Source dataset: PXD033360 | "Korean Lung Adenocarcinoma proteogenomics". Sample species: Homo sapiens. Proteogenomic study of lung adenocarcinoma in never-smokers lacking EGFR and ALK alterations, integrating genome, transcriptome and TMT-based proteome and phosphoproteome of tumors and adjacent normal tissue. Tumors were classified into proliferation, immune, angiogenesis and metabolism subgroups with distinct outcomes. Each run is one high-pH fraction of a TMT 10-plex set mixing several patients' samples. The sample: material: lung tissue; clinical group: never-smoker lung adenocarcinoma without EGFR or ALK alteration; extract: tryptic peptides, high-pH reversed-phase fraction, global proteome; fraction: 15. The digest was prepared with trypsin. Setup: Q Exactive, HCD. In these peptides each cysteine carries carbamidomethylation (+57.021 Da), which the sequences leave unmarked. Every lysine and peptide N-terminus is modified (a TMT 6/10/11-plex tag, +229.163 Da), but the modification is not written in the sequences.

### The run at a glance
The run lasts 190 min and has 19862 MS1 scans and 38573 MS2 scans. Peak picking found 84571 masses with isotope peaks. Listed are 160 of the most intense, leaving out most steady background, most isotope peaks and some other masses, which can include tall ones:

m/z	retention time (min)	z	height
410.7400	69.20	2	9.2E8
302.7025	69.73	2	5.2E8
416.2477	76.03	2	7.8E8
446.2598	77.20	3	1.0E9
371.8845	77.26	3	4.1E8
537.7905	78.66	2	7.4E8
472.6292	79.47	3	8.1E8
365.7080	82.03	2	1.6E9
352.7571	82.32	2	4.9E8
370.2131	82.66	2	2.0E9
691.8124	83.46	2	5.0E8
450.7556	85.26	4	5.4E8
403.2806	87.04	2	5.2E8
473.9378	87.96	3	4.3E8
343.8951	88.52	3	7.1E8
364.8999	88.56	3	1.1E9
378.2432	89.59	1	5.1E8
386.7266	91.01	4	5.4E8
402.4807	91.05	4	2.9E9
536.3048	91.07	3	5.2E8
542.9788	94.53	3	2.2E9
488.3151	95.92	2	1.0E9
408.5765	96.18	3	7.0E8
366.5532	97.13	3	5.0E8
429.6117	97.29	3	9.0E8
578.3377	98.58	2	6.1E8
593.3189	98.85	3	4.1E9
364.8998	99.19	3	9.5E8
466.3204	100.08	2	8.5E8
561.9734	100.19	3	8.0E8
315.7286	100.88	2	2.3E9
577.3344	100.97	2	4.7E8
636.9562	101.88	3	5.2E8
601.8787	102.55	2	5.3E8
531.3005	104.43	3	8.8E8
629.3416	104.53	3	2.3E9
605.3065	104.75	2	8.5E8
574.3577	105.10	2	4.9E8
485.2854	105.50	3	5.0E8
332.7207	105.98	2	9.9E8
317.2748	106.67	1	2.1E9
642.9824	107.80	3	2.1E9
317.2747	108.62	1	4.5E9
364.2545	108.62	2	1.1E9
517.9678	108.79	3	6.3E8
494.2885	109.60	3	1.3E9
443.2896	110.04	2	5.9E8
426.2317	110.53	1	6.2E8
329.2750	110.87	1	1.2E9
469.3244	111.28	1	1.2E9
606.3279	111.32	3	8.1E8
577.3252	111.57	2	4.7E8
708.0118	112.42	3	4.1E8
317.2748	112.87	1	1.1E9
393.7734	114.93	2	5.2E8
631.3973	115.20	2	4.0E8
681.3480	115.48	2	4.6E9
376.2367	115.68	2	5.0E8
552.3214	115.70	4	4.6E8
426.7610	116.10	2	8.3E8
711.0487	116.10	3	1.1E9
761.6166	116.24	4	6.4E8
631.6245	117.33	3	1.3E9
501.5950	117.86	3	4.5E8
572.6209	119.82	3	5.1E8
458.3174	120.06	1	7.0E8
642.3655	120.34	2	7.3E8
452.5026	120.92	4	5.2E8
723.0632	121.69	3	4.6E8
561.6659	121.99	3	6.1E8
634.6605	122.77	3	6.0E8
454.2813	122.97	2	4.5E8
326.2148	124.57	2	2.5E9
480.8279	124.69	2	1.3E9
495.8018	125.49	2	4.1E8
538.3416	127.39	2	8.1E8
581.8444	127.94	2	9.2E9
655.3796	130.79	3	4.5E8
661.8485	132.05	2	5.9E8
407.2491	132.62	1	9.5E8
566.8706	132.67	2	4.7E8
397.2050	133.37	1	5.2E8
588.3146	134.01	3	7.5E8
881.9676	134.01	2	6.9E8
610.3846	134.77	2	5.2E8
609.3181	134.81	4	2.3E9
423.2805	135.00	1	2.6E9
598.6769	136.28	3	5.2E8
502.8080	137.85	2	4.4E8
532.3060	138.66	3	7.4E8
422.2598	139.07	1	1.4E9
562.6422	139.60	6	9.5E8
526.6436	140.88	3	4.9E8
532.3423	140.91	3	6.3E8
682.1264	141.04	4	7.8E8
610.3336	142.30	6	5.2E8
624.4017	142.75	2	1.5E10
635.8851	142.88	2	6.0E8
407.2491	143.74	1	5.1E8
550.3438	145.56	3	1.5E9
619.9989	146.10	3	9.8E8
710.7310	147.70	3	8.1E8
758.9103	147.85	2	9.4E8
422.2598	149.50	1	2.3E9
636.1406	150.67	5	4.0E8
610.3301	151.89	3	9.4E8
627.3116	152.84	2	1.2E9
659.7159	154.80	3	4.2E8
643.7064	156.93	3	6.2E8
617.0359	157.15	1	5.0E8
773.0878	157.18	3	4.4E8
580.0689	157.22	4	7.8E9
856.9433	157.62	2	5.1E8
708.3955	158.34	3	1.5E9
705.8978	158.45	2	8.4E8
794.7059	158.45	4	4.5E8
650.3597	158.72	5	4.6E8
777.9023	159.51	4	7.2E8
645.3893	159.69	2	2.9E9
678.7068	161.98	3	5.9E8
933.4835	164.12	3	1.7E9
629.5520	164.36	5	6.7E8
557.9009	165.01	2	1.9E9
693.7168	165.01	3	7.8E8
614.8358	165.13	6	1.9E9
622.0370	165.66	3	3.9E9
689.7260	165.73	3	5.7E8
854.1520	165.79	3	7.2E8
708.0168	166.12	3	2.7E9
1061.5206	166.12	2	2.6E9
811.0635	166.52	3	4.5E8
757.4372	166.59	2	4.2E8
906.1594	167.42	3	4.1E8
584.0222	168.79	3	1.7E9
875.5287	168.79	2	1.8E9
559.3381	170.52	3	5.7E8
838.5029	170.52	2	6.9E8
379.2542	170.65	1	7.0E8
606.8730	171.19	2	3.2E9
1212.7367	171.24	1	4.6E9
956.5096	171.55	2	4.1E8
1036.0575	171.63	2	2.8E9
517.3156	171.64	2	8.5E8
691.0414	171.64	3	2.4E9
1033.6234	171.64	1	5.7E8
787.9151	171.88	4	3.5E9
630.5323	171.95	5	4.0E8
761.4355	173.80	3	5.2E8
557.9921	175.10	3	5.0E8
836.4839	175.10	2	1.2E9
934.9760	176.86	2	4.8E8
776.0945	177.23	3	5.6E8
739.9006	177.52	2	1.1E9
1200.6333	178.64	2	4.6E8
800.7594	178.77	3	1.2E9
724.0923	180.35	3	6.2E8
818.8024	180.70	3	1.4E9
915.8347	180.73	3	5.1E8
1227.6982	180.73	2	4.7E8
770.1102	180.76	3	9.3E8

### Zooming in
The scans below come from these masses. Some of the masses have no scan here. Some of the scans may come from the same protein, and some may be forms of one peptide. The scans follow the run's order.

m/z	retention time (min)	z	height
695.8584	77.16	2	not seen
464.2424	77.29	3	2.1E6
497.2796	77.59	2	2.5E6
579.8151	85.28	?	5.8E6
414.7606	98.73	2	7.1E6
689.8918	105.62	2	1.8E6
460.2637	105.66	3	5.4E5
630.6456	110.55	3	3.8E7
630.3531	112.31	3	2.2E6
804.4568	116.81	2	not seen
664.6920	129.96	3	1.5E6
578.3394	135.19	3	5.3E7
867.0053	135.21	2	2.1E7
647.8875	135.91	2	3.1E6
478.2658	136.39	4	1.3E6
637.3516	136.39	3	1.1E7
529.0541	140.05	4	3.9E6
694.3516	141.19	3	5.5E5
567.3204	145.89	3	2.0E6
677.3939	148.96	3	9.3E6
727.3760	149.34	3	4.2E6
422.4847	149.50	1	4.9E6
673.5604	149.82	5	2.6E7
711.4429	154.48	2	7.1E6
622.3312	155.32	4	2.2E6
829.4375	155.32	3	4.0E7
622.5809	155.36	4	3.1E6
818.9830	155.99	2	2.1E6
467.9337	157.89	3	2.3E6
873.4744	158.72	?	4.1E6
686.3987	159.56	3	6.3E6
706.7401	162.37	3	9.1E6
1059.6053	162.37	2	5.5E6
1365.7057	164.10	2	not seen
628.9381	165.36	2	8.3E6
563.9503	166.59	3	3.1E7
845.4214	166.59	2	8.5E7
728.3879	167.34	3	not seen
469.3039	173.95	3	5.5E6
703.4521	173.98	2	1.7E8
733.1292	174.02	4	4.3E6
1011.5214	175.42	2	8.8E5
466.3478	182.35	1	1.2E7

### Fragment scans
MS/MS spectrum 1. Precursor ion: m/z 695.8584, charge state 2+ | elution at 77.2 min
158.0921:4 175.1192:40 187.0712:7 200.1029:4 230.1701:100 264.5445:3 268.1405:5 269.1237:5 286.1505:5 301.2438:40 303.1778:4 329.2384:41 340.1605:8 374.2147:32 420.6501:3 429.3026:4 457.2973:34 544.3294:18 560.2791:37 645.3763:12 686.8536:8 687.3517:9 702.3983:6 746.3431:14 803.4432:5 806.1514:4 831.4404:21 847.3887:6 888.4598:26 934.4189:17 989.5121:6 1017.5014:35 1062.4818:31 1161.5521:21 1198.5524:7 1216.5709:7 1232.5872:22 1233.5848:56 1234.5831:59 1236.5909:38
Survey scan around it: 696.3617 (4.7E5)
ID: VQSTGEGEAQR
Posterior probability: 99%
Peak assignments:
158.0921: y1-NH3
175.1192: y1
187.0712: int GE
200.1029: int AQ
230.1701: tag ion
286.1505: y2-NH3
301.2438: a1
303.1778: y2
329.2384: b1
374.2147: y3
429.3026: a2
457.2973: b2
544.3294: b3
560.2791: y5
645.3763: b4
686.8536: prec-H2O 2+
687.3517: prec-NH3 2+
702.3983: b5
746.3431: y7
803.4432: a6
831.4404: b6
847.3887: y8
888.4598: b7
934.4189: y9
989.5121: a8
1017.5014: b8
1062.4818: y10

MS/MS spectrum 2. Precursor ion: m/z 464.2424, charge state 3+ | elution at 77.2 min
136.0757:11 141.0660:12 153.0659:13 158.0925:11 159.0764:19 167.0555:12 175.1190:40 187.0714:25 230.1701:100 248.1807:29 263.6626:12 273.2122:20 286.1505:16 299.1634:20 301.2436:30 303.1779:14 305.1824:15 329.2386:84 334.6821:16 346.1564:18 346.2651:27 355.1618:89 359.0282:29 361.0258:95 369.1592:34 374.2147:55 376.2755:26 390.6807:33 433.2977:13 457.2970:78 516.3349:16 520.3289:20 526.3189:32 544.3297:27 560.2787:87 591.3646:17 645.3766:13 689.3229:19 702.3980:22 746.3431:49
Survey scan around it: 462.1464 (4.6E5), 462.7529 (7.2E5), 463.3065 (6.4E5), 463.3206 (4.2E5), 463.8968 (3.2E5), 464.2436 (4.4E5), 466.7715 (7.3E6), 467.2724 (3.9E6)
Same neutral mass as scan 1, at another charge and at about the same time. The peaks in common include that scan's b3, b4, b5, y1, y2, y3, y5 and y7.
ID: VQSTGEGEAQR
Posterior probability: 99%
Peak assignments:
141.0660: int TG-H2O
158.0925: y1-NH3
159.0764: int TG
175.1190: y1
187.0714: int GE
230.1701: tag ion
286.1505: y2-NH3
301.2436: a1
303.1779: y2
329.2386: b1
374.2147: y3
457.2970: b2
516.3349: a3
526.3189: b3-H2O
544.3297: b3
560.2787: y5
645.3766: b4
689.3229: y6
702.3980: b5
746.3431: y7

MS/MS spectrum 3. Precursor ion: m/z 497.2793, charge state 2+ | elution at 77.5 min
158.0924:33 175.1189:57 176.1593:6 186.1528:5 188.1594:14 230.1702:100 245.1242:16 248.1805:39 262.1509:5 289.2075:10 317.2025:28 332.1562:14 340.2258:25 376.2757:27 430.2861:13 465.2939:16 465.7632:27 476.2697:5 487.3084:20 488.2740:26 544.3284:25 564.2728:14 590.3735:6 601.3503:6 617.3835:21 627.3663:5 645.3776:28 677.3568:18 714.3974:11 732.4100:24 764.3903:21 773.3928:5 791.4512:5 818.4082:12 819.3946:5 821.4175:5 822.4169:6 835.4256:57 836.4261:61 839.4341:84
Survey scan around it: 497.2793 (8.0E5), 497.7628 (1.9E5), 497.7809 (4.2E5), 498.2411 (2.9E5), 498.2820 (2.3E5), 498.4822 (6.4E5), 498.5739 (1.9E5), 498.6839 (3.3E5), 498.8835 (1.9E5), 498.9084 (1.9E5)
ID: SLGGTSSR
Posterior probability: 99%
Peak assignments:
158.0924: y1-NH3
175.1189: y1
230.1702: tag ion
245.1242: y2-NH3
262.1509: y2
289.2075: a1
317.2025: b1
332.1562: y3-NH3
430.2861: b2
487.3084: b3
488.2740: prec-H2O 2+
544.3284: b4
564.2728: y6
617.3835: a5
627.3663: b5-H2O
645.3776: b5
677.3568: y7
714.3974: b6-H2O
732.4100: b6

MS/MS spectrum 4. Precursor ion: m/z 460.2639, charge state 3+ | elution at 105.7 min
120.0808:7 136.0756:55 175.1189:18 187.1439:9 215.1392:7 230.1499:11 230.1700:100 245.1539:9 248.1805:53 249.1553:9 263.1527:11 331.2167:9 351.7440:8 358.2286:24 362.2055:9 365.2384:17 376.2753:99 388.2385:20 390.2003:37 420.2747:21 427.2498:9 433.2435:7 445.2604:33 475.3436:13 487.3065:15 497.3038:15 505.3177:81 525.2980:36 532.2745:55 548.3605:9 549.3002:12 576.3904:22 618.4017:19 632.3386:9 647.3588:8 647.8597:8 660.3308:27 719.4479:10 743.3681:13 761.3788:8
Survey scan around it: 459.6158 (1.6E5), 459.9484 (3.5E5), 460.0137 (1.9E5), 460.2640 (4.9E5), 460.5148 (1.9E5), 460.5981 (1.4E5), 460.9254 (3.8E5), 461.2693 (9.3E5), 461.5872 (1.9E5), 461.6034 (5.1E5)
ID: CAAQTLEK
Posterior probability: 99%
Peak assignments:
187.1439: int TL-CO
215.1392: int TL
230.1700: tag ion
362.2055: a1
376.2753: y1
390.2003: b1
433.2435: a2
487.3065: y2-H2O
505.3177: y2
532.2745: b3
618.4017: y3
632.3386: a4
660.3308: b4
719.4479: y4
743.3681: b5-H2O
761.3788: b5

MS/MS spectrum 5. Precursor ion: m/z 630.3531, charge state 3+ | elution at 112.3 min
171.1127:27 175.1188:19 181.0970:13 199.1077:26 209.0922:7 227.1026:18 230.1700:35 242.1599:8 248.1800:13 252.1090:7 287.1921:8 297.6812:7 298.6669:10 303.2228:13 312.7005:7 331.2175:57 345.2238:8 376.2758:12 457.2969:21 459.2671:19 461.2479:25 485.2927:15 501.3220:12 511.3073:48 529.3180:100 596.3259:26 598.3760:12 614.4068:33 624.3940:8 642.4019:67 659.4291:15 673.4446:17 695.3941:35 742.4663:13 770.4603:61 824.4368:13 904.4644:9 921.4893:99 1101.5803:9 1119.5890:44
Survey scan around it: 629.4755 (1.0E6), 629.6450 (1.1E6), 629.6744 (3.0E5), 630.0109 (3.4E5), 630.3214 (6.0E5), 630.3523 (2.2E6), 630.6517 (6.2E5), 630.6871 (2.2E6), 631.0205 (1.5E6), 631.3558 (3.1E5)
ID: TPTLQPTPEVHNGLR
Posterior probability: 99%
Peak assignments:
171.1127: int GL
175.1188: y1
181.0970: int PT-H2O
199.1077: int PT
209.0922: int PE-H2O
227.1026: int PE
230.1700: tag ion
252.1090: int HN
298.6669: y5 2+
303.2228: a1
331.2175: b1
345.2238: y3
459.2671: y4
461.2479: y8 2+
501.3220: a3
511.3073: b3-H2O
529.3180: b3
596.3259: y5
614.4068: a4
624.3940: b4-H2O
642.4019: b4
695.3941: y6
742.4663: a5
770.4603: b5
824.4368: y7
904.4644: y8-NH3
921.4893: y8
1101.5803: y10-H2O
1119.5890: y10

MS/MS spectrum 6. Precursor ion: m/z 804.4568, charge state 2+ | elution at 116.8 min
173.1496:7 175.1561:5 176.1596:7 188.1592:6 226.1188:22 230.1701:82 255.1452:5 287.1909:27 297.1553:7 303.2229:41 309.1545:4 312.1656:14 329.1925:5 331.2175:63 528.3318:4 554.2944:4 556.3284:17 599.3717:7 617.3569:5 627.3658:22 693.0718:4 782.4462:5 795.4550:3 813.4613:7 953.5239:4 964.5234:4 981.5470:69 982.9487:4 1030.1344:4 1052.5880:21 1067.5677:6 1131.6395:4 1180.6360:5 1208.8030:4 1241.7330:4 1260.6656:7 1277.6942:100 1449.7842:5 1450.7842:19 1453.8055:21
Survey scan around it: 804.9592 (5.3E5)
ID: TPQAPASANLVGPR
Posterior probability: 99%
Peak assignments:
226.1188: int PQ
230.1701: tag ion
255.1452: y2-NH3
297.1553: int PQA
303.2229: a1
312.1656: y3-NH3
329.1925: y3
331.2175: b1
528.3318: a3
554.2944: int PASANL
556.3284: b3
599.3717: a4
627.3658: b4
795.4550: b6
813.4613: y8
953.5239: b8
964.5234: y10-NH3
981.5470: y10
1052.5880: y11
1067.5677: b9
1260.6656: y13-NH3
1277.6942: y13

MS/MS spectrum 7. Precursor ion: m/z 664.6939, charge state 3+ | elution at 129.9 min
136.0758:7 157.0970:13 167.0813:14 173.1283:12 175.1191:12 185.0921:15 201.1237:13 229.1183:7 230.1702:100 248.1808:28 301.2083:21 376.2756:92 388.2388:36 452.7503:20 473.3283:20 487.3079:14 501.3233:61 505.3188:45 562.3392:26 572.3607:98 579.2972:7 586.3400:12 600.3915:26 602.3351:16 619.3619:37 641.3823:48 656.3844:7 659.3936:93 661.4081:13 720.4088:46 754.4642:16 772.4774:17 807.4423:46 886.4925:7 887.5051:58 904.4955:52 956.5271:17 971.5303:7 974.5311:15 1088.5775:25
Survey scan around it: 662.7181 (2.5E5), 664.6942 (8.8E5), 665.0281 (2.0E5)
ID: ASLASLDSNPSTNEK
Posterior probability: 99%
Peak assignments:
157.0970: int PS-CO
167.0813: int PS-H2O
173.1283: int SL-CO
185.0921: int PS
201.1237: int SL
229.1183: int LD
230.1702: tag ion
301.2083: b1
376.2756: y1
388.2388: b2
452.7503: y6 2+
473.3283: a3
487.3079: y2-H2O
501.3233: b3
505.3188: y2
572.3607: b4
602.3351: y3-NH3
619.3619: y3
641.3823: b5-H2O
659.3936: b5
720.4088: y4
754.4642: b6-H2O
772.4774: b6
807.4423: y5
887.5051: b7
904.4955: y6
956.5271: b8-H2O
974.5311: b8
1088.5775: b9

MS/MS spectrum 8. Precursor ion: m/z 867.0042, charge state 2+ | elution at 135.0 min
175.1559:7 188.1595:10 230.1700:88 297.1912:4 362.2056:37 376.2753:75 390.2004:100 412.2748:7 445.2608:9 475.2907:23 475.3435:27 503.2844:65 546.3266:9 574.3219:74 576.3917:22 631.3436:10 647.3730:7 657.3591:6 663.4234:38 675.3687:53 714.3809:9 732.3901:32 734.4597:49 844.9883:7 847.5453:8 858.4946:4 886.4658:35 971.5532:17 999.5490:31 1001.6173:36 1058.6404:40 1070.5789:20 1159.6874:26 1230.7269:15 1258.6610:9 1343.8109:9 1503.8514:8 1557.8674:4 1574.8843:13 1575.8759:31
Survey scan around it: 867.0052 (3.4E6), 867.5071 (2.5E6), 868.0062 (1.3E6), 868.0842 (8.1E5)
ID: CLATGPGIASTVK
Posterior probability: 99%
Peak assignments:
230.1700: tag ion
362.2056: a1
376.2753: y1
390.2004: b1
475.2907: a2
475.3435: y2
503.2844: b2
546.3266: a3
574.3219: b3
576.3917: y3
647.3730: a4
657.3591: b4-H2O
663.4234: y4
675.3687: b4
714.3809: b5-H2O
732.3901: b5
734.4597: y5
847.5453: y6
858.4946: prec-NH3 2+
886.4658: b7
971.5532: a8
999.5490: b8
1001.6173: y8
1058.6404: y9
1070.5789: b9
1159.6874: y10
1230.7269: y11
1258.6610: b11
1343.8109: y12

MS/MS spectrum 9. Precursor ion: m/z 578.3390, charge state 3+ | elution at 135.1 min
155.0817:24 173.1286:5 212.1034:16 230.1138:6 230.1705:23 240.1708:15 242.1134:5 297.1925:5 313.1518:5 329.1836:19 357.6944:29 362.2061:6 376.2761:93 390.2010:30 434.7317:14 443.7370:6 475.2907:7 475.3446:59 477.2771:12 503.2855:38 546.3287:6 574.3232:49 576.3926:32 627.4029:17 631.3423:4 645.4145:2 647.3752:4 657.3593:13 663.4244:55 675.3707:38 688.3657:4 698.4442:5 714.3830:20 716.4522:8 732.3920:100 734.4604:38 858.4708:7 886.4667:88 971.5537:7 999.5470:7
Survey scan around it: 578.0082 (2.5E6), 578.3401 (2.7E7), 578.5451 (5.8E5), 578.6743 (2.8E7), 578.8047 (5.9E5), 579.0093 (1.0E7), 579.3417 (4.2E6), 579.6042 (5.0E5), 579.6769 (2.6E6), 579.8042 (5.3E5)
Same neutral mass as scan 8, in a different charge state and at about the same time. Recurring here: that scan's b5, b7, b8, y1, y2, y3, y4 and y5.
ID: CLATGPGIASTVK
Posterior probability: 99%
Peak assignments:
155.0817: int GP
212.1034: int GPG
230.1138: int ATG
230.1705: tag ion
313.1518: int TGPG
329.1836: int GIAS
362.2061: a1
376.2761: y1
390.2010: b1
475.2907: a2
475.3446: y2
503.2855: b2
546.3287: a3
574.3232: b3
576.3926: y3
645.4145: y4-H2O
647.3752: a4
657.3593: b4-H2O
663.4244: y4
675.3707: b4
714.3830: b5-H2O
716.4522: y5-H2O
732.3920: b5
734.4604: y5
858.4708: a7
886.4667: b7
971.5537: a8
999.5470: b8

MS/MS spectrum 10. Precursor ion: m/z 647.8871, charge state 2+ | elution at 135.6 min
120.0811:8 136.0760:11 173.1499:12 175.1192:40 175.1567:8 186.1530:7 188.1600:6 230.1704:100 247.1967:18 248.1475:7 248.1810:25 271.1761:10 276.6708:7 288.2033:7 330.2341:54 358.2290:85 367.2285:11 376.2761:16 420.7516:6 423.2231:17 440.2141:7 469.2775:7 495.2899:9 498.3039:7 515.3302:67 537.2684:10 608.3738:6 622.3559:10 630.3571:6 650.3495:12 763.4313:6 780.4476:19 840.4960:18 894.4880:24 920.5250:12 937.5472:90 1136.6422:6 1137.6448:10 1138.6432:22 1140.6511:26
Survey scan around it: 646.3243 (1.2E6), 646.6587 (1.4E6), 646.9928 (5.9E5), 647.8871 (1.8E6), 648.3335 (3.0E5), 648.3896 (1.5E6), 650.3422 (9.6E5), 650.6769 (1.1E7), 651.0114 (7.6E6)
ID: QPPIDNIIR
Posterior probability: 99%
Peak assignments:
175.1192: y1
230.1704: tag ion
271.1761: y2-NH3
288.2033: y2
330.2341: a1
358.2290: b1
420.7516: y7 2+
423.2231: int PPID
440.2141: int PIDN
469.2775: y8 2+
498.3039: y4-NH3
515.3302: y4
537.2684: int PPIDN
630.3571: y5
650.3495: int PPIDNI
780.4476: b5
840.4960: y7
894.4880: b6
920.5250: y8-NH3
937.5472: y8

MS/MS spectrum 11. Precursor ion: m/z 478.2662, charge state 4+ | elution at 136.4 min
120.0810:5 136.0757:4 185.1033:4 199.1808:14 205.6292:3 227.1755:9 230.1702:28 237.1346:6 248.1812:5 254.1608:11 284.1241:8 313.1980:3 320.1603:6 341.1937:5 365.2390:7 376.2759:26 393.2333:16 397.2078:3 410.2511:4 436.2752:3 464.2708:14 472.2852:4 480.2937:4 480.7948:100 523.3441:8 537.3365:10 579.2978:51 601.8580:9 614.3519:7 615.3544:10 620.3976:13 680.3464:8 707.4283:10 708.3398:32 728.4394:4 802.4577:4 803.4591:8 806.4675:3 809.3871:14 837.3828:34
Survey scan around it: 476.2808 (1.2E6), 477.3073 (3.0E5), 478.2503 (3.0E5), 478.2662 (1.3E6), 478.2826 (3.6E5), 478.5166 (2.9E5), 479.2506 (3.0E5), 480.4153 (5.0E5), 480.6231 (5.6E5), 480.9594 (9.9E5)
ID: YADEEIPRSPFK
Posterior probability: 99%
Peak assignments:
120.0810: immonium F
136.0757: immonium Y
230.1702: tag ion
254.1608: int PR
341.1937: int PRS
365.2390: a1
376.2759: y1
393.2333: b1
436.2752: a2
464.2708: b2
472.2852: y6-NH3 2+
480.7948: y6 2+
523.3441: y2
537.3365: y7 2+
579.2978: b3
601.8580: y8 2+
620.3976: y3
680.3464: a4
707.4283: y4
708.3398: b4
809.3871: a5
837.3828: b5

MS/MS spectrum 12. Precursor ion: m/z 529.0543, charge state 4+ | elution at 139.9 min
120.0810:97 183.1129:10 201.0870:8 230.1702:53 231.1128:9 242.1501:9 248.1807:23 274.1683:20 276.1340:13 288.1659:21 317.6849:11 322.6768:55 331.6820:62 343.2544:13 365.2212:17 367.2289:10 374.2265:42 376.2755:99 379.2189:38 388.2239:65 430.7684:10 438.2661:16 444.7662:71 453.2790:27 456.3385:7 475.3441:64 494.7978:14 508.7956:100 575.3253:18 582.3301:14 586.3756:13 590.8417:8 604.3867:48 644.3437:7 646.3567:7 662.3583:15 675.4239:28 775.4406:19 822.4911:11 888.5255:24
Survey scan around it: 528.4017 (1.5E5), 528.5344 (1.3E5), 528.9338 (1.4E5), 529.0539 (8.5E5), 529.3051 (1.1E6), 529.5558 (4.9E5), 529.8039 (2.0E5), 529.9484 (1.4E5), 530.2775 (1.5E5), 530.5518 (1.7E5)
ID: HAHSILQFQFAEVK
Posterior probability: 99%
Peak assignments:
120.0810: immonium F
201.0870: int AE
230.1702: tag ion
242.1501: int LQ
276.1340: int QF
288.1659: b3 2+
322.6768: b4-H2O 2+
331.6820: b4 2+
367.2289: b1
376.2755: y1
379.2189: b5-H2O 2+
388.2239: b5 2+
438.2661: b2
444.7662: b6 2+
475.3441: y2
508.7956: b7 2+
575.3253: b3
582.3301: b8 2+
586.3756: y3-H2O
604.3867: y3
644.3437: b4-H2O
646.3567: b9 2+
662.3583: b4
675.4239: y4
775.4406: b5
822.4911: y5
888.5255: b6

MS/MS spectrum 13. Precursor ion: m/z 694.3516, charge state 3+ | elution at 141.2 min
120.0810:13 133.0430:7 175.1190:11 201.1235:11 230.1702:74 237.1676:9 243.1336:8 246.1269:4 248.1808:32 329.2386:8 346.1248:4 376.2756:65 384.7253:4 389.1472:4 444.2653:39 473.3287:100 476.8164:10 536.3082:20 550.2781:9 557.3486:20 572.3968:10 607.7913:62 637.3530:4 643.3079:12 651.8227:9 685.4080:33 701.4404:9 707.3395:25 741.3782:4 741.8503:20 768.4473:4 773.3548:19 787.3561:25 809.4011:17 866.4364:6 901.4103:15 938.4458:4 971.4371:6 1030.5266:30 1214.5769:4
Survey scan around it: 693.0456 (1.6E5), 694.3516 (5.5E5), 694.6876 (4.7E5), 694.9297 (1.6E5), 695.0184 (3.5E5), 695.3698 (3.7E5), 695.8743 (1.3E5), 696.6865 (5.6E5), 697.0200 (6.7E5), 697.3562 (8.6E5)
ID: VDIQTEDLEDGTCK
Posterior probability: 99%
Peak assignments:
133.0430: immonium C(cam)
230.1702: tag ion
329.2386: b1
346.1248: int TED
376.2756: y1
444.2653: b2
536.3082: y2
557.3486: b3
637.3530: y3
685.4080: b4
768.4473: b5-H2O
809.4011: y5
938.4458: y6
1030.5266: b7

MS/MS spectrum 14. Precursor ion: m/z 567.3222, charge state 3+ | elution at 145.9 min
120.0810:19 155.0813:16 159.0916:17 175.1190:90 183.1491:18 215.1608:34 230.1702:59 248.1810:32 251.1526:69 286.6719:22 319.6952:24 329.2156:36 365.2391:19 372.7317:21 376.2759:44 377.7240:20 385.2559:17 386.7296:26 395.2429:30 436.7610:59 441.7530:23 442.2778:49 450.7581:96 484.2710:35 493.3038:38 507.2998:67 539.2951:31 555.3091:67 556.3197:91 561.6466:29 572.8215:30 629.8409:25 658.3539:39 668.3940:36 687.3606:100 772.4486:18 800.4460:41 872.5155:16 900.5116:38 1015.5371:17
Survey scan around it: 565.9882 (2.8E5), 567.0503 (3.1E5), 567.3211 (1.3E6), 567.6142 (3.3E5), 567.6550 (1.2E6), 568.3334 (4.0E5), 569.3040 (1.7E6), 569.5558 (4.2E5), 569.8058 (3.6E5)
ID: RDALSQLMNGPIR
Posterior probability: 99%
Peak assignments:
155.0813: int GP
175.1190: y1
230.1702: tag ion
251.1526: b2 2+
286.6719: b3 2+
377.7240: b5-H2O 2+
385.2559: y3
386.7296: b5 2+
441.7530: b6-H2O 2+
442.2778: y4
450.7581: b6 2+
484.2710: b2-NH3
507.2998: b7 2+
539.2951: y5-NH3
555.3091: b3-NH3
556.3197: y5
561.6466: prec-NH3 3+
572.8215: b8 2+
629.8409: b9 2+
658.3539: b10 2+
668.3940: b4-NH3
687.3606: y6
772.4486: b5
800.4460: y7
872.5155: a6
900.5116: b6
1015.5371: y9

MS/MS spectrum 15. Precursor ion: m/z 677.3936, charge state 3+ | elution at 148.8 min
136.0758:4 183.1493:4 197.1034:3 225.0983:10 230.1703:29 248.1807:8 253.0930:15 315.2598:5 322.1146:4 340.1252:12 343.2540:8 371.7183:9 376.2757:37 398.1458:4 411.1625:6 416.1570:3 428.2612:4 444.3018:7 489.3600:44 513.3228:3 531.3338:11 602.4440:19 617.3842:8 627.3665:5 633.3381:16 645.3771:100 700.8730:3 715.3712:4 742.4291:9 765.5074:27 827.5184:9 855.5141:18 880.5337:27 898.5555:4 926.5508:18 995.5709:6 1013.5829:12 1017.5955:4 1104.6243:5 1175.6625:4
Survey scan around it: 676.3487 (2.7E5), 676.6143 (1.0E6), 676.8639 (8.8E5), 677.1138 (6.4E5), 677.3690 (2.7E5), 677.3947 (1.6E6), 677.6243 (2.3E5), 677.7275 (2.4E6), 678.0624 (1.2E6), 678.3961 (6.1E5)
ID: LTSNPLASHDYILK
Posterior probability: 99%
Peak assignments:
136.0758: immonium Y
197.1034: int SH-CO
225.0983: int SH
230.1703: tag ion
253.0930: int HD
315.2598: a1
322.1146: int SHD-H2O
340.1252: int SHD
343.2540: b1
376.2757: y1
411.1625: int ASHD
416.1570: int HDY
444.3018: b2
489.3600: y2
513.3228: b3-H2O
531.3338: b3
602.4440: y3
617.3842: a4
627.3665: b4-H2O
633.3381: b10 2+
645.3771: b4
742.4291: b5
765.5074: y4
827.5184: a6
855.5141: b6
880.5337: y5
898.5555: a7
926.5508: b7
995.5709: b8-H2O
1013.5829: b8
1017.5955: y6
1104.6243: y7
1175.6625: y8

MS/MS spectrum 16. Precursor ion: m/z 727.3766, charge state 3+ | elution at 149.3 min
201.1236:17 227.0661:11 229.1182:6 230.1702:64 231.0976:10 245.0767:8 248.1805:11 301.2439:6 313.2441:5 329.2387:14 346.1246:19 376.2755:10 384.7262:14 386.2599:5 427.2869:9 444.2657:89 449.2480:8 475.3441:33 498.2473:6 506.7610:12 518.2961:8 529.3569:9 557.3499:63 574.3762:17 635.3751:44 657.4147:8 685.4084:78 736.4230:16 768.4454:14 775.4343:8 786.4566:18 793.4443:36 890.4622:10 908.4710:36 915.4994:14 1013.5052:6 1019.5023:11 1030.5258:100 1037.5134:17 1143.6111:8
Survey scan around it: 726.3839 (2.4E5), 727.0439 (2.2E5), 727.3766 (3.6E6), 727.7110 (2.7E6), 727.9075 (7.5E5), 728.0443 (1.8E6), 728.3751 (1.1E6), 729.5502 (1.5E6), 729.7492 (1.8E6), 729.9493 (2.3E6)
Against scan 13, the neutral mass is about 99.08 Da heavier. Shared peaks include that scan's b1, b2, b3, b4 and b7. Shifted by that mass: scan 13's y1 to 475.3441 (y2 here), y2 to 635.3751 (y3 here), y3 to 736.4230 (y4 here), y5 to 908.4710 (y6 here), y6 to 1037.5134 (y7 here).
ID: VDIQTEDLEDGTCKV
Posterior probability: 99%
Peak assignments:
201.1236: int DI-CO
227.0661: int ED-H2O
229.1182: int DI
230.1702: tag ion
231.0976: int TE
245.0767: int ED
301.2439: a1
329.2387: b1
346.1246: int TED
444.2657: b2
475.3441: y2
518.2961: int CK
529.3569: a3
557.3499: b3
635.3751: y3
657.4147: a4
685.4084: b4
736.4230: y4
768.4454: b5-H2O
775.4343: y5-H2O
786.4566: b5
793.4443: y5
890.4622: y6-H2O
908.4710: y6
915.4994: b6
1013.5052: b7-NH3
1019.5023: y7-H2O
1030.5258: b7
1037.5134: y7
1143.6111: b8

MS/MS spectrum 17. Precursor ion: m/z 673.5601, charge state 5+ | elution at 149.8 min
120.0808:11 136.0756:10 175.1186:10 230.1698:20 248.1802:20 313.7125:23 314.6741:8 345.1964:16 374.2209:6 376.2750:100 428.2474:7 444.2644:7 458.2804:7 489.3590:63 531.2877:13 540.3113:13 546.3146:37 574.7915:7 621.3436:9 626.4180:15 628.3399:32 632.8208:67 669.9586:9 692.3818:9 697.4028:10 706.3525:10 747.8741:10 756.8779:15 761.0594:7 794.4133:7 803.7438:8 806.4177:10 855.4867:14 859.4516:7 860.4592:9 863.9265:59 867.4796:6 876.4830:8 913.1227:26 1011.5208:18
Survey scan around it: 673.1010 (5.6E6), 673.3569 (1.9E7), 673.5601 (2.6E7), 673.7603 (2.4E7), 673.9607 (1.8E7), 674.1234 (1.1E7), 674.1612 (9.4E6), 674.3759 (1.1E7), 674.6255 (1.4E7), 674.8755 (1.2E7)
ID: DVFREATTDFTVDSRPLTQVGGDHIK isolated at M+1
Posterior probability: 99%
Peak assignments:
120.0808: immonium F
230.1698: tag ion
313.7125: y3 2+
345.1964: b1
374.2209: b4 2+
376.2750: y1
428.2474: y6 2+
444.2644: b2
489.3590: y2
546.3146: y13 3+
626.4180: y3
632.8208: b9 2+
669.9586: prec-NH3 5+
697.4028: y11 2+
706.3525: b10 2+
747.8741: b11-H2O 2+
756.8779: b11 2+
761.0594: b18 3+
803.7438: b19 3+
806.4177: b12 2+
855.4867: y6
859.4516: b5-NH3
860.4592: b5-NH3 M+1
863.9265: b13 2+
867.4796: y14-H2O 2+
876.4830: b5
913.1227: b23 3+

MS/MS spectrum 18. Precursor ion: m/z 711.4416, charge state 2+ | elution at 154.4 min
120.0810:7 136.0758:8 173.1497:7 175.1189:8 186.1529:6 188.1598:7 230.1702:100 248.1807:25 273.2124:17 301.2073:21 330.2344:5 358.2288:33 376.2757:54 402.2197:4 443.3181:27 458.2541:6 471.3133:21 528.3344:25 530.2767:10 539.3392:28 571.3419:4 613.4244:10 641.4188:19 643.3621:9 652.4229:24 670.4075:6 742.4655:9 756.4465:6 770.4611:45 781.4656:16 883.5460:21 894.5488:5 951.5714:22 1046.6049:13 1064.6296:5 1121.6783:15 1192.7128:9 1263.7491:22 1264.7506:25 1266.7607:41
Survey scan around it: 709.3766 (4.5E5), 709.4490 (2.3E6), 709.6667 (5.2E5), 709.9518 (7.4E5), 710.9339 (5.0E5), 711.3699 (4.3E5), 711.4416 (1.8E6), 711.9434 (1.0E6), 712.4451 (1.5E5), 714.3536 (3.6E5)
ID: AGIGLELYK
Posterior probability: 99%
Peak assignments:
136.0758: immonium Y
230.1702: tag ion
273.2124: a1
301.2073: b1
330.2344: a2
358.2288: b2
376.2757: y1
443.3181: a3
471.3133: b3
528.3344: b4
539.3392: y2
613.4244: a5
641.4188: b5
652.4229: y3
742.4655: a6
770.4611: b6
781.4656: y4
883.5460: b7
894.5488: y5
951.5714: y6
1046.6049: b8
1121.6783: y8

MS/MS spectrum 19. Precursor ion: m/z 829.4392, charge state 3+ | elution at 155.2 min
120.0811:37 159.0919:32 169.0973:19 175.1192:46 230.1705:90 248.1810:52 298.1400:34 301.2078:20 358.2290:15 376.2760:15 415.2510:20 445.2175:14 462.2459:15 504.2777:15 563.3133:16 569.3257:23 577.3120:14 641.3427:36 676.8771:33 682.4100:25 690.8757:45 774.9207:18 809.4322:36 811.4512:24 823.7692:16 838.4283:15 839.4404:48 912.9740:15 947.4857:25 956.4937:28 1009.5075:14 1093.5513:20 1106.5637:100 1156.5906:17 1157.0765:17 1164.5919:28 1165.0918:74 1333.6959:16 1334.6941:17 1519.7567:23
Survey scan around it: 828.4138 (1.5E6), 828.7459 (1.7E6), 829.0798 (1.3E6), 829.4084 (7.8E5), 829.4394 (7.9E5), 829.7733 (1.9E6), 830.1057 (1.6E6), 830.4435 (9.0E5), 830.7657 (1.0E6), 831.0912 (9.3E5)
ID: AGGPGLERGEAGVPAEFSIWTR
Posterior probability: 99%
Peak assignments:
120.0811: immonium F
159.0919: immonium W
169.0973: int PA
175.1192: y1
230.1705: tag ion
298.1400: int PAE
301.2078: b1
358.2290: b2
415.2510: b3
445.2175: y3-NH3
462.2459: y3
504.2777: b9-NH3 2+
569.3257: b5
577.3120: b10 2+
641.3427: b12 2+
682.4100: b6
690.8757: b13 2+
774.9207: b15 2+
809.4322: y6
811.4512: b7
823.7692: prec-NH3 3+
838.4283: y15 2+
839.4404: b16 2+
912.9740: b17 2+
947.4857: b18-H2O 2+
956.4937: b18 2+
1009.5075: y8
1093.5513: y21 2+
1106.5637: y9
1156.5906: b21 2+
1333.6959: y12
1334.6941: y12 M+1
1519.7567: y14

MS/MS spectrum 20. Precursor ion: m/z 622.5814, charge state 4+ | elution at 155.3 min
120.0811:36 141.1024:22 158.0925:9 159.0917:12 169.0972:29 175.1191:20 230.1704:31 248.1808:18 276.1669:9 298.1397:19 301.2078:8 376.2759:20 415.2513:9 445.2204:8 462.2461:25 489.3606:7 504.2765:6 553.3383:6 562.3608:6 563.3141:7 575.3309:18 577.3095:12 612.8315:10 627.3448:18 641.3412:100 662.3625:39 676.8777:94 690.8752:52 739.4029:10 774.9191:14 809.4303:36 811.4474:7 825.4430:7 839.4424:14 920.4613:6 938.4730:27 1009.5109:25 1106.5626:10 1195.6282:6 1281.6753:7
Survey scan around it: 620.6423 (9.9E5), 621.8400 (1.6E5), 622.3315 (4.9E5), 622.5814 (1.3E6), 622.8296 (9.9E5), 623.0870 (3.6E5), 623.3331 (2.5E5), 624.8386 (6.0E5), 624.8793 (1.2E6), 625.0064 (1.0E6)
ID: AGGPGLERGEAGVPAEFSIWTR isolated at M+1
Posterior probability: 99%
Peak assignments:
120.0811: immonium F
141.1024: int PA-CO
158.0925: y1-NH3
159.0917: immonium W
169.0972: int PA
175.1191: y1
230.1704: tag ion
276.1669: y2
298.1397: int PAE
301.2078: b1
415.2513: b3
445.2204: y3-NH3
462.2461: y3
504.2765: b9-NH3 2+
575.3309: y4
577.3095: b10 2+
612.8315: b11 2+
641.3412: b12 2+
662.3625: y5
690.8752: b13 2+
739.4029: b14 2+
774.9191: b15 2+
809.4303: y6
811.4474: b7
839.4424: b16 2+
920.4613: y7-H2O
938.4730: y7
1009.5109: y8
1106.5626: y9
1281.6753: b12

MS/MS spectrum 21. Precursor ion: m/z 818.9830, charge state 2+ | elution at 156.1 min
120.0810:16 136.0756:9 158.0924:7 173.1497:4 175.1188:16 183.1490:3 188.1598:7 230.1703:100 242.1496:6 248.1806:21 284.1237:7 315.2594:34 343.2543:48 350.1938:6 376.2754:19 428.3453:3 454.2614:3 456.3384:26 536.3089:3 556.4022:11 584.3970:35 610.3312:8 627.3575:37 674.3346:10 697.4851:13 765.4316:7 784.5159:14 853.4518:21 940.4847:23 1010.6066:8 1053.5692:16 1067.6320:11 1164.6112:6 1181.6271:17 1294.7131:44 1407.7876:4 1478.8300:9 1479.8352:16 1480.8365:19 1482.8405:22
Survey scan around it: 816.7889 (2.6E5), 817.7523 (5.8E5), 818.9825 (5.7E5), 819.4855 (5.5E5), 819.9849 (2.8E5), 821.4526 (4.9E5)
ID: ILQISPEGPLQGR
Posterior probability: 99%
Peak assignments:
158.0924: y1-NH3
175.1188: y1
230.1703: tag ion
242.1496: int LQ
284.1237: int PEG
315.2594: a1
343.2543: b1
428.3453: a2
456.3384: b2
556.4022: a3
584.3970: b3
610.3312: y6-NH3
627.3575: y6
697.4851: b4
784.5159: b5
853.4518: y8
940.4847: y9
1010.6066: b7
1053.5692: y10
1067.6320: b8
1164.6112: y11-NH3
1181.6271: y11
1294.7131: y12

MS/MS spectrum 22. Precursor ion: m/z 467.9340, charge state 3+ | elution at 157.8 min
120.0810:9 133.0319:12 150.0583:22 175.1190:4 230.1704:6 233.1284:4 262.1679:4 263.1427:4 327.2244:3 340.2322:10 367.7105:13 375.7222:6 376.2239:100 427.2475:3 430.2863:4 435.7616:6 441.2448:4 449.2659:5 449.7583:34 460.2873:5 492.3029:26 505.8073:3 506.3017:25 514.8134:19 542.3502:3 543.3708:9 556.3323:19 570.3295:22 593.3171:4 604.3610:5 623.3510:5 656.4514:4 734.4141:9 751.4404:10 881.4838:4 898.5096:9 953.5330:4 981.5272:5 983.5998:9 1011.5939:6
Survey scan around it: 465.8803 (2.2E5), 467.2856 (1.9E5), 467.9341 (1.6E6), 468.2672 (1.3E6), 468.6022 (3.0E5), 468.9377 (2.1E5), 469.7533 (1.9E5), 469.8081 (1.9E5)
ID: HRLDFLQLM
Posterior probability: 99%
Peak assignments:
120.0810: immonium F
150.0583: y1
230.1704: tag ion
262.1679: b2 2+
263.1427: y2
367.7105: b4-NH3 2+
376.2239: b4 2+
441.2448: b5-NH3 2+
449.7583: b5 2+
506.3017: b6 2+
570.3295: b7 2+
734.4141: b4-NH3
751.4404: b4
881.4838: b5-NH3
898.5096: b5
983.5998: a6
1011.5939: b6

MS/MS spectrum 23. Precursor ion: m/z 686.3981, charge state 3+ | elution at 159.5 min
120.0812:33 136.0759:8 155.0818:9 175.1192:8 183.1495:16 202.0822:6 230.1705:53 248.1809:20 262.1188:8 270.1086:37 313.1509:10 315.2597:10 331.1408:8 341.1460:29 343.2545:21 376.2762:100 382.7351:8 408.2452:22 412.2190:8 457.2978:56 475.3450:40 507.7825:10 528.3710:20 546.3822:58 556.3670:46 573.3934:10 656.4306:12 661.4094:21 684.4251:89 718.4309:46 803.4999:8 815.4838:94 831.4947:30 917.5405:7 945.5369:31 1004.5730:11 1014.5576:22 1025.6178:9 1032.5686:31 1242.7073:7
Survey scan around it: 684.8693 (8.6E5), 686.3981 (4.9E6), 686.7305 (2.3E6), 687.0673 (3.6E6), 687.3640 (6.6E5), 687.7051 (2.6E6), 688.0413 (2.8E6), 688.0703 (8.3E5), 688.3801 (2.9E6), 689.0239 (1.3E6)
ID: LNVQFNSPLPGDAVK
Posterior probability: 99%
Peak assignments:
120.0812: immonium F
155.0818: int PG
202.0822: int NS
230.1705: tag ion
262.1188: int FN
270.1086: int PGD
315.2597: a1
341.1460: int PGDA
343.2545: b1
376.2762: y1
408.2452: y6 2+
412.2190: int NSPL
457.2978: b2
475.3450: y2
528.3710: a3
546.3822: y3
556.3670: b3
656.4306: a4
661.4094: y4
684.4251: b4
718.4309: y5
803.4999: a5
815.4838: y6
831.4947: b5
917.5405: a6
945.5369: b6
1004.5730: a7
1014.5576: b7-H2O
1025.6178: y8
1032.5686: b7
1242.7073: b9

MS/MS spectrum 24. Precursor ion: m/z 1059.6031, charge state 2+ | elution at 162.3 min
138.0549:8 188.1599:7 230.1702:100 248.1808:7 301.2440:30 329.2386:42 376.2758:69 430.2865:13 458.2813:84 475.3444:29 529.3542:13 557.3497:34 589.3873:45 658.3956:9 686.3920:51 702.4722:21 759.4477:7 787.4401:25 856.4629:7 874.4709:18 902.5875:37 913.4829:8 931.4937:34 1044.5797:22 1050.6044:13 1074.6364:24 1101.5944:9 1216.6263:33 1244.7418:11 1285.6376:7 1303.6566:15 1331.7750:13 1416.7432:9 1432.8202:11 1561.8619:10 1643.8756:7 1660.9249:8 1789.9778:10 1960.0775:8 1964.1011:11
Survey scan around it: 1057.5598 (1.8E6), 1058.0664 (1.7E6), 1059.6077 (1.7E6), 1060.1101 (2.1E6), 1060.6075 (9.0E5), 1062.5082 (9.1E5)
ID: VEVETSGIGDSLLNVK
Posterior probability: 99%
Peak assignments:
230.1702: tag ion
301.2440: a1
329.2386: b1
376.2758: y1
430.2865: a2
458.2813: b2
475.3444: y2
529.3542: a3
557.3497: b3
589.3873: y3
658.3956: a4
686.3920: b4
702.4722: y4
759.4477: a5
787.4401: b5
856.4629: b6-H2O
874.4709: b6
902.5875: y6
913.4829: b7-H2O
931.4937: b7
1044.5797: b8
1050.6044: prec-H2O 2+
1074.6364: y8
1101.5944: b9
1216.6263: b10
1244.7418: y10
1285.6376: b11-H2O
1303.6566: b11
1331.7750: y11
1416.7432: b12
1432.8202: y12
1561.8619: y13
1643.8756: b14
1660.9249: y14
1789.9778: y15

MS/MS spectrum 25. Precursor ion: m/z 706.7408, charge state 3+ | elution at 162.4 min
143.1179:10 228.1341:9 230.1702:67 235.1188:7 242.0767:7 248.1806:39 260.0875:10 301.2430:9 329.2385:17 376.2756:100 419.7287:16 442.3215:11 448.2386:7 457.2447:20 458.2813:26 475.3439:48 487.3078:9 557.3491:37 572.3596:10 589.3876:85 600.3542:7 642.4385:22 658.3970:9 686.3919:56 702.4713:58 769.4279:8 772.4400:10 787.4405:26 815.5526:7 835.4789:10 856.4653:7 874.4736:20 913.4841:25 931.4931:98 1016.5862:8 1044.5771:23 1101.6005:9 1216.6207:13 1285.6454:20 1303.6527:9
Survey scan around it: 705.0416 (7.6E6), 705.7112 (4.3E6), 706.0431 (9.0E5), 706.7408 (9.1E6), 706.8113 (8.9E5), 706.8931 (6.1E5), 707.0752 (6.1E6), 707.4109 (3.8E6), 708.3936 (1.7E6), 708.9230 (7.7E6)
The same neutral mass as scan 24, in a different charge state and at about the same time. Recurring here: scan 24's b8, b9, b10, b11, y1, y2, y3 and y4.
ID: VEVETSGIGDSLLNVK
Posterior probability: 99%
Peak assignments:
228.1341: int LN
230.1702: tag ion
242.0767: int GDS-H2O
260.0875: int GDS
301.2430: a1
329.2385: b1
376.2756: y1
458.2813: b2
475.3439: y2
557.3491: b3
572.3596: y3-NH3
589.3876: y3
658.3970: a4
686.3919: b4
702.4713: y4
769.4279: b5-H2O
787.4405: b5
815.5526: y5
856.4653: b6-H2O
874.4736: b6
913.4841: b7-H2O
931.4931: b7
1016.5862: a8
1044.5771: b8
1101.6005: b9
1216.6207: b10
1285.6454: b11-H2O
1303.6527: b11

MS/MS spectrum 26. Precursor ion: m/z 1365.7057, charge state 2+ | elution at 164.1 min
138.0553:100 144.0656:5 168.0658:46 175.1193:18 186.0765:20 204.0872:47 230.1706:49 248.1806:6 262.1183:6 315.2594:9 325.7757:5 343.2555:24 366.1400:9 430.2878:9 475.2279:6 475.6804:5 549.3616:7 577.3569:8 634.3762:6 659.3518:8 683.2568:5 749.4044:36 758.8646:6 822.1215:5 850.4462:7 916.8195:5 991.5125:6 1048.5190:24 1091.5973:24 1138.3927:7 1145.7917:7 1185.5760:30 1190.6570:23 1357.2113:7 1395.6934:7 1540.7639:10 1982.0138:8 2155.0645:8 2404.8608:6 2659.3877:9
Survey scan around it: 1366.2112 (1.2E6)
ID: LSFGDTLQVQNIHGAFNALGGADR
Posterior probability: 99%
Peak assignments:
175.1193: y1
230.1706: tag ion
262.1183: int FN
315.2594: a1
343.2555: b1
430.2878: b2
475.2279: y5
549.3616: a3
577.3569: b3
634.3762: b4
659.3518: y7
749.4044: b5
850.4462: b6
1048.5190: y11
1091.5973: b8
1185.5760: y12
1190.6570: b9
1357.2113: prec-NH3 2+
1395.6934: y14-NH3
1540.7639: y15
1982.0138: y19

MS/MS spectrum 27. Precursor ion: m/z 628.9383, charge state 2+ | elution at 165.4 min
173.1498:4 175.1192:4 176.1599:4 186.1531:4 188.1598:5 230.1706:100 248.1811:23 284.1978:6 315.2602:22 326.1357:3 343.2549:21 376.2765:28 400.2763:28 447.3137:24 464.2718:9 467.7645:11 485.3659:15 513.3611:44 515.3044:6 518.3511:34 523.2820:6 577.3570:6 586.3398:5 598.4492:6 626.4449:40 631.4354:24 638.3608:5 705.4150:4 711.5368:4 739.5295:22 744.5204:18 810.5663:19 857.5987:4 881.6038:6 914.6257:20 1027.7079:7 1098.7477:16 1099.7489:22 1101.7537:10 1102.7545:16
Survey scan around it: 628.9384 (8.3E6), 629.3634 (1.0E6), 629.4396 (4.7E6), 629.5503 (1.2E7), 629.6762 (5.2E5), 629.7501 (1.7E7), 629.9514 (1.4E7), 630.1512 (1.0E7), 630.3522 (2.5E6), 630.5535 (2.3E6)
ID: IGLLLAAK
Posterior probability: 99%
Peak assignments:
230.1706: tag ion
284.1978: int GLL
315.2602: a1
343.2549: b1
376.2765: y1
400.2763: b2
447.3137: y2
485.3659: a3
513.3611: b3
518.3511: y3
598.4492: a4
626.4449: b4
631.4354: y4
711.5368: a5
739.5295: b5
744.5204: y5
810.5663: b6
857.5987: y6
881.6038: b7
914.6257: y7

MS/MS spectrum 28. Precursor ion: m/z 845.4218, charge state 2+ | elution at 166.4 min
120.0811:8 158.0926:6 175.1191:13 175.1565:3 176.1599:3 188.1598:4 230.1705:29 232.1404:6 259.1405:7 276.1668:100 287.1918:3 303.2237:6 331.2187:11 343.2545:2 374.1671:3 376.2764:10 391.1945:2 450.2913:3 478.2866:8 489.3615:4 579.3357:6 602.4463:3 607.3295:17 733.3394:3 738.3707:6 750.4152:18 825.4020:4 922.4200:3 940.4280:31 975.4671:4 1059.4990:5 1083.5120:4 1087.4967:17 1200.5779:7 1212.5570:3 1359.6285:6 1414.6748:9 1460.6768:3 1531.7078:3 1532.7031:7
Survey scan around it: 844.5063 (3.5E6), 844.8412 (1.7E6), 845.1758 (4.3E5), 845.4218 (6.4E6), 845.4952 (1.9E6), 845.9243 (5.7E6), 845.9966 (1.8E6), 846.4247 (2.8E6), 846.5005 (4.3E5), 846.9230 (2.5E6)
ID: TFEMSDFIVDTR
Posterior probability: 99%
Peak assignments:
120.0811: immonium F
158.0926: y1-NH3
175.1191: y1
230.1705: tag ion
259.1405: y2-NH3
276.1668: y2
303.2237: a1
331.2187: b1
374.1671: y3-NH3
391.1945: y3
450.2913: a2
478.2866: b2
579.3357: a3
607.3295: b3
738.3707: b4
750.4152: y6
825.4020: b5
922.4200: b6-H2O
940.4280: b6
1059.4990: a7
1083.5120: y9
1087.4967: b7
1200.5779: b8
1212.5570: y10
1359.6285: y11
1414.6748: b10

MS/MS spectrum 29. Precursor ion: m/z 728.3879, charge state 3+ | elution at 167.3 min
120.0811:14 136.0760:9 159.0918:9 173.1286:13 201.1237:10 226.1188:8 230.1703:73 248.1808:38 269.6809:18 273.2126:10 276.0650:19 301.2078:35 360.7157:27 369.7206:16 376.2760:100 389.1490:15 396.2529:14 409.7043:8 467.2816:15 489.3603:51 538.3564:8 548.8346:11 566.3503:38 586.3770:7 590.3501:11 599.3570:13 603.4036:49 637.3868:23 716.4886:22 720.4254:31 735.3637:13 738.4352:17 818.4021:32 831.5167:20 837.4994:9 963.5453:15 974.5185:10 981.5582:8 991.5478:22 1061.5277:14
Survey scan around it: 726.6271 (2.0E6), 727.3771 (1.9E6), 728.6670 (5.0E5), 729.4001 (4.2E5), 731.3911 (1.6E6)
ID: APS(ph)VATVGSICDLNLK
Posterior probability: 99%
Peak assignments:
173.1286: int TV-CO
201.1237: int TV
230.1703: tag ion
273.2126: a1
276.0650: int CD
301.2078: b1
376.2760: y1
389.1490: int ICD
467.2816: b3-H3PO4
489.3603: y2
566.3503: b4-H3PO4
586.3770: y3-NH3
603.4036: y3
637.3868: b5-H3PO4
716.4886: y4
735.3637: b5
738.4352: b6-H3PO4
818.4021: b6-H2O
831.5167: y5
837.4994: b7-H3PO4
974.5185: y6-NH3
981.5582: b9-H3PO4
991.5478: y6
1061.5277: b9-H2O

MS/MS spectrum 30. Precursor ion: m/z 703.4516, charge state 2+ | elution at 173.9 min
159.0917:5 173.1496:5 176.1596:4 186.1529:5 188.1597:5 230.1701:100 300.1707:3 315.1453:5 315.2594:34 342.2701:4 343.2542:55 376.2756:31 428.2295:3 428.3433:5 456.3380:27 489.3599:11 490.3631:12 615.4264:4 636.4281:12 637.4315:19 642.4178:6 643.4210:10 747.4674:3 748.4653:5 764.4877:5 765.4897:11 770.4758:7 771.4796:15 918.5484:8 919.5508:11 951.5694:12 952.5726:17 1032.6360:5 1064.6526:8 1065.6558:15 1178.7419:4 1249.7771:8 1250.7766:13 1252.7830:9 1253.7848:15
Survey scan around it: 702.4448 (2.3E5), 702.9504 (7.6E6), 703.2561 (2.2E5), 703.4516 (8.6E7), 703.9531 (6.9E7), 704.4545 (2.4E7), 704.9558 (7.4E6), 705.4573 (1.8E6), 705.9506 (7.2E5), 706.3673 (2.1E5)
ID: IIWQFIK
Posterior probability: 99%
Peak assignments:
159.0917: immonium W
230.1701: tag ion
315.2594: a1
343.2542: b1
376.2756: y1
428.2295: int IWQ
428.3433: a2
456.3380: b2
489.3599: y2
636.4281: y3
642.4178: b3
747.4674: y4-NH3
764.4877: y4
770.4758: b4

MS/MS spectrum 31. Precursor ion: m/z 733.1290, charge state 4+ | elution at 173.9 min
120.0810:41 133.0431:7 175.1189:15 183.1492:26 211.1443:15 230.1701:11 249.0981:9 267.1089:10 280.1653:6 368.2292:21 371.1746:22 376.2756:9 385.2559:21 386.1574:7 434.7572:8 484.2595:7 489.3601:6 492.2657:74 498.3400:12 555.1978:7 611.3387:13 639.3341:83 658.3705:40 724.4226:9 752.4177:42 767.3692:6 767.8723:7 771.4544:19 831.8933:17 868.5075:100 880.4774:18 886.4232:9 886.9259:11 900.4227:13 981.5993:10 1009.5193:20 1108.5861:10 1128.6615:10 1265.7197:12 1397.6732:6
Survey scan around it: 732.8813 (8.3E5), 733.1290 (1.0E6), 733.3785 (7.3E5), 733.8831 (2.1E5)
ID: FDFLQEVCQHEHFIPLCLPIR isolated at M+2
Posterior probability: 99%
Peak assignments:
120.0810: immonium F
133.0431: immonium C(cam)
175.1189: y1
183.1492: int IP-CO
211.1443: int IP
230.1701: tag ion
249.0981: int HE-H2O
267.1089: int HE
368.2292: y3-NH3
371.1746: int PLC
385.2559: y3
434.7572: y7 2+
484.2595: int IPLC
492.2657: b2
498.3400: y4
555.1978: int CQHE
611.3387: a3
639.3341: b3
658.3705: y5
724.4226: a4
752.4177: b4
767.3692: b10 2+
767.8723: b10 2+ M+1
771.4544: y6
831.8933: b11 2+
868.5075: y7
880.4774: b5
900.4227: b12 2+
981.5993: y8
1009.5193: b6
1108.5861: b7
1128.6615: y9
1265.7197: y10

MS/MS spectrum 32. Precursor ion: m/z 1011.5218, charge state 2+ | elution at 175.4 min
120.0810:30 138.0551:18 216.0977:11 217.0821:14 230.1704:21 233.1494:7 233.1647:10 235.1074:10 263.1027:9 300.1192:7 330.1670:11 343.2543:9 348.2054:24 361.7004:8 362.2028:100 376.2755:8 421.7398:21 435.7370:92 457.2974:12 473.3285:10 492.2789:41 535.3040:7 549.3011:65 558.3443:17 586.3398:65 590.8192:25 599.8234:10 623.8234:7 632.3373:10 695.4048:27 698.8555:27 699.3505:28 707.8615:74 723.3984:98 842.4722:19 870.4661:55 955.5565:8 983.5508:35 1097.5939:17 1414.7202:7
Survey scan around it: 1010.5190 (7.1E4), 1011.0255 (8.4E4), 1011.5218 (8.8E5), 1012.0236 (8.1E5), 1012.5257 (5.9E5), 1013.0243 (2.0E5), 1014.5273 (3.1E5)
ID: LNEHFLNTTDFLDTI
Posterior probability: 99%
Peak assignments:
120.0810: immonium F
216.0977: int NT
217.0821: int TD
230.1704: tag ion
233.1494: y2
235.1074: int DF-CO
263.1027: int DF
330.1670: y3-H2O
343.2543: b1
457.2974: b2
549.3011: b7 2+
558.3443: a3
586.3398: b3
590.8192: b8-H2O 2+
599.8234: b8 2+
695.4048: a4
698.8555: b10-H2O 2+
699.3505: b10-NH3 2+
707.8615: b10 2+
723.3984: b4
842.4722: a5
870.4661: b5
955.5565: a6
983.5508: b6
1097.5939: b7
1414.7202: b10

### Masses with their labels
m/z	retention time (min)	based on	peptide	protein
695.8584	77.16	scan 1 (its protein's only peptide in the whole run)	VQSTGEGEAQR	FAM91A1 (rests on one peptide)
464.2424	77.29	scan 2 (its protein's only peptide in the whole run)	VQSTGEGEAQR	FAM91A1 (rests on one peptide)
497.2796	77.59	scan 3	SLGGTSSR	LRRFIP1
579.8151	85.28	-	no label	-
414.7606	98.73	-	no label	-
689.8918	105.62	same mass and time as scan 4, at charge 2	CAAQTLEK	ZC3H11A
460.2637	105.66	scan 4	CAAQTLEK	ZC3H11A
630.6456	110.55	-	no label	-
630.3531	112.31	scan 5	TPTLQPTPEVHNGLR	ZC3H11A (or a close relative)
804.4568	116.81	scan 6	TPQAPASANLVGPR	SRRM2
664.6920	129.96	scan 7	ASLASLDSNPSTNEK	DOCK10
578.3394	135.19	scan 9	CLATGPGIASTVK	FLNB
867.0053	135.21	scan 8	CLATGPGIASTVK	FLNB
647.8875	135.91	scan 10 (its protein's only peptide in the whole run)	QPPIDNIIR	KPNA2 (rests on one peptide)
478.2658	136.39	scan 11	YADEEIPRSPFK	FLNB
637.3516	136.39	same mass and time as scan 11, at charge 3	YADEEIPRSPFK	FLNB
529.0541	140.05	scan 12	HAHSILQFQFAEVK	LRRFIP1
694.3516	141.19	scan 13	VDIQTEDLEDGTCK	FLNB
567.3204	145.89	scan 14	RDALSQLMNGPIR	SCPEP1
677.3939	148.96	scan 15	LTSNPLASHDYILK	ERGIC1
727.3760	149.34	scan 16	VDIQTEDLEDGTCKV	FLNB
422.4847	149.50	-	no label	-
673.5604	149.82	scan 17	DVFREATTDFTVDSRPLTQVGGDHIK isolated at M+1	FLNB
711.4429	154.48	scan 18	AGIGLELYK	SCPEP1
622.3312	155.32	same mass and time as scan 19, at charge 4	AGGPGLERGEAGVPAEFSIWTR	FLNB
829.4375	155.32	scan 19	AGGPGLERGEAGVPAEFSIWTR	FLNB
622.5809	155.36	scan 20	AGGPGLERGEAGVPAEFSIWTR isolated at M+1	FLNB
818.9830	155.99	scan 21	ILQISPEGPLQGR	DOCK10
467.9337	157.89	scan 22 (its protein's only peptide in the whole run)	HRLDFLQLM	CYP3A5 (rests on one peptide)
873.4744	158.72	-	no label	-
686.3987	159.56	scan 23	LNVQFNSPLPGDAVK	FLNB
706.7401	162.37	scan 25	VEVETSGIGDSLLNVK	ZC3H11A
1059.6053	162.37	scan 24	VEVETSGIGDSLLNVK	ZC3H11A
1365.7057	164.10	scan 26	LSFGDTLQVQNIHGAFNALGGADR	ERGIC1
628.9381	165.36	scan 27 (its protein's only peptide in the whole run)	IGLLLAAK	OMA1 (rests on one peptide)
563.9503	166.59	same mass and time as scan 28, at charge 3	TFEMSDFIVDTR	FLNB
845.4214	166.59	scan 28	TFEMSDFIVDTR	FLNB
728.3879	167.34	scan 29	APS(ph)VATVGSICDLNLK	FLNB
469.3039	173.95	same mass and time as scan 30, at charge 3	IIWQFIK	IDH2
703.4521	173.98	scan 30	IIWQFIK	IDH2
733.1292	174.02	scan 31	FDFLQEVCQHEHFIPLCLPIR isolated at M+2	DOCK10
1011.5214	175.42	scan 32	LNEHFLNTTDFLDTI	IDH2
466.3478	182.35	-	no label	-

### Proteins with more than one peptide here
- Scans 3 and 12: 2 peptides of Leucine-rich repeat flightless-interacting protein 1 (LRRFIP1, Q32MZ4). These scans cover residues 110-117 and 225-238 of its 808 residues.
- Scans 4, 5, 24 and 25: 3 peptides of Zinc finger CCCH domain-containing protein 11A (ZC3H11A, O75152). These scans cover residues 179-193 and 620-643 of its 810 residues. 1 of the peptides could also come from a close relative.
- Scans 7, 21 and 31: 3 peptides of Dedicator of cytokinesis protein 10 (DOCK10, Q96BY6). These scans cover residues 288-300, 1096-1116 and 1288-1302 of its 2186 residues.
- Scans 8, 9, 11, 13, 16, 17, 19, 20, 23, 28 and 29: 9 peptides of Filamin-B (FLNB, O75369). These scans cover residues 880-894, 1242-1267, 1497-1508, 1617-1629, 2017-2028, 2045-2059, 2105-2120 and 2198-2219 of its 2602 residues.
- Scans 14 and 18: 2 peptides of Retinoid-inducible serine carboxypeptidase (SCPEP1, Q9HB40). These scans cover residues 174-182 and 306-318 of its 452 residues.
- Scans 15 and 26: 2 peptides of Endoplasmic reticulum-Golgi intermediate compartment protein 1 (ERGIC1, Q969X5). These scans cover residues 153-190 of its 290 residues.
- Scans 30 and 32: 2 peptides of Isocitrate dehydrogenase [NADP], mitochondrial (IDH2, P48735). These scans cover residues 61-67 and 427-441 of its 452 residues.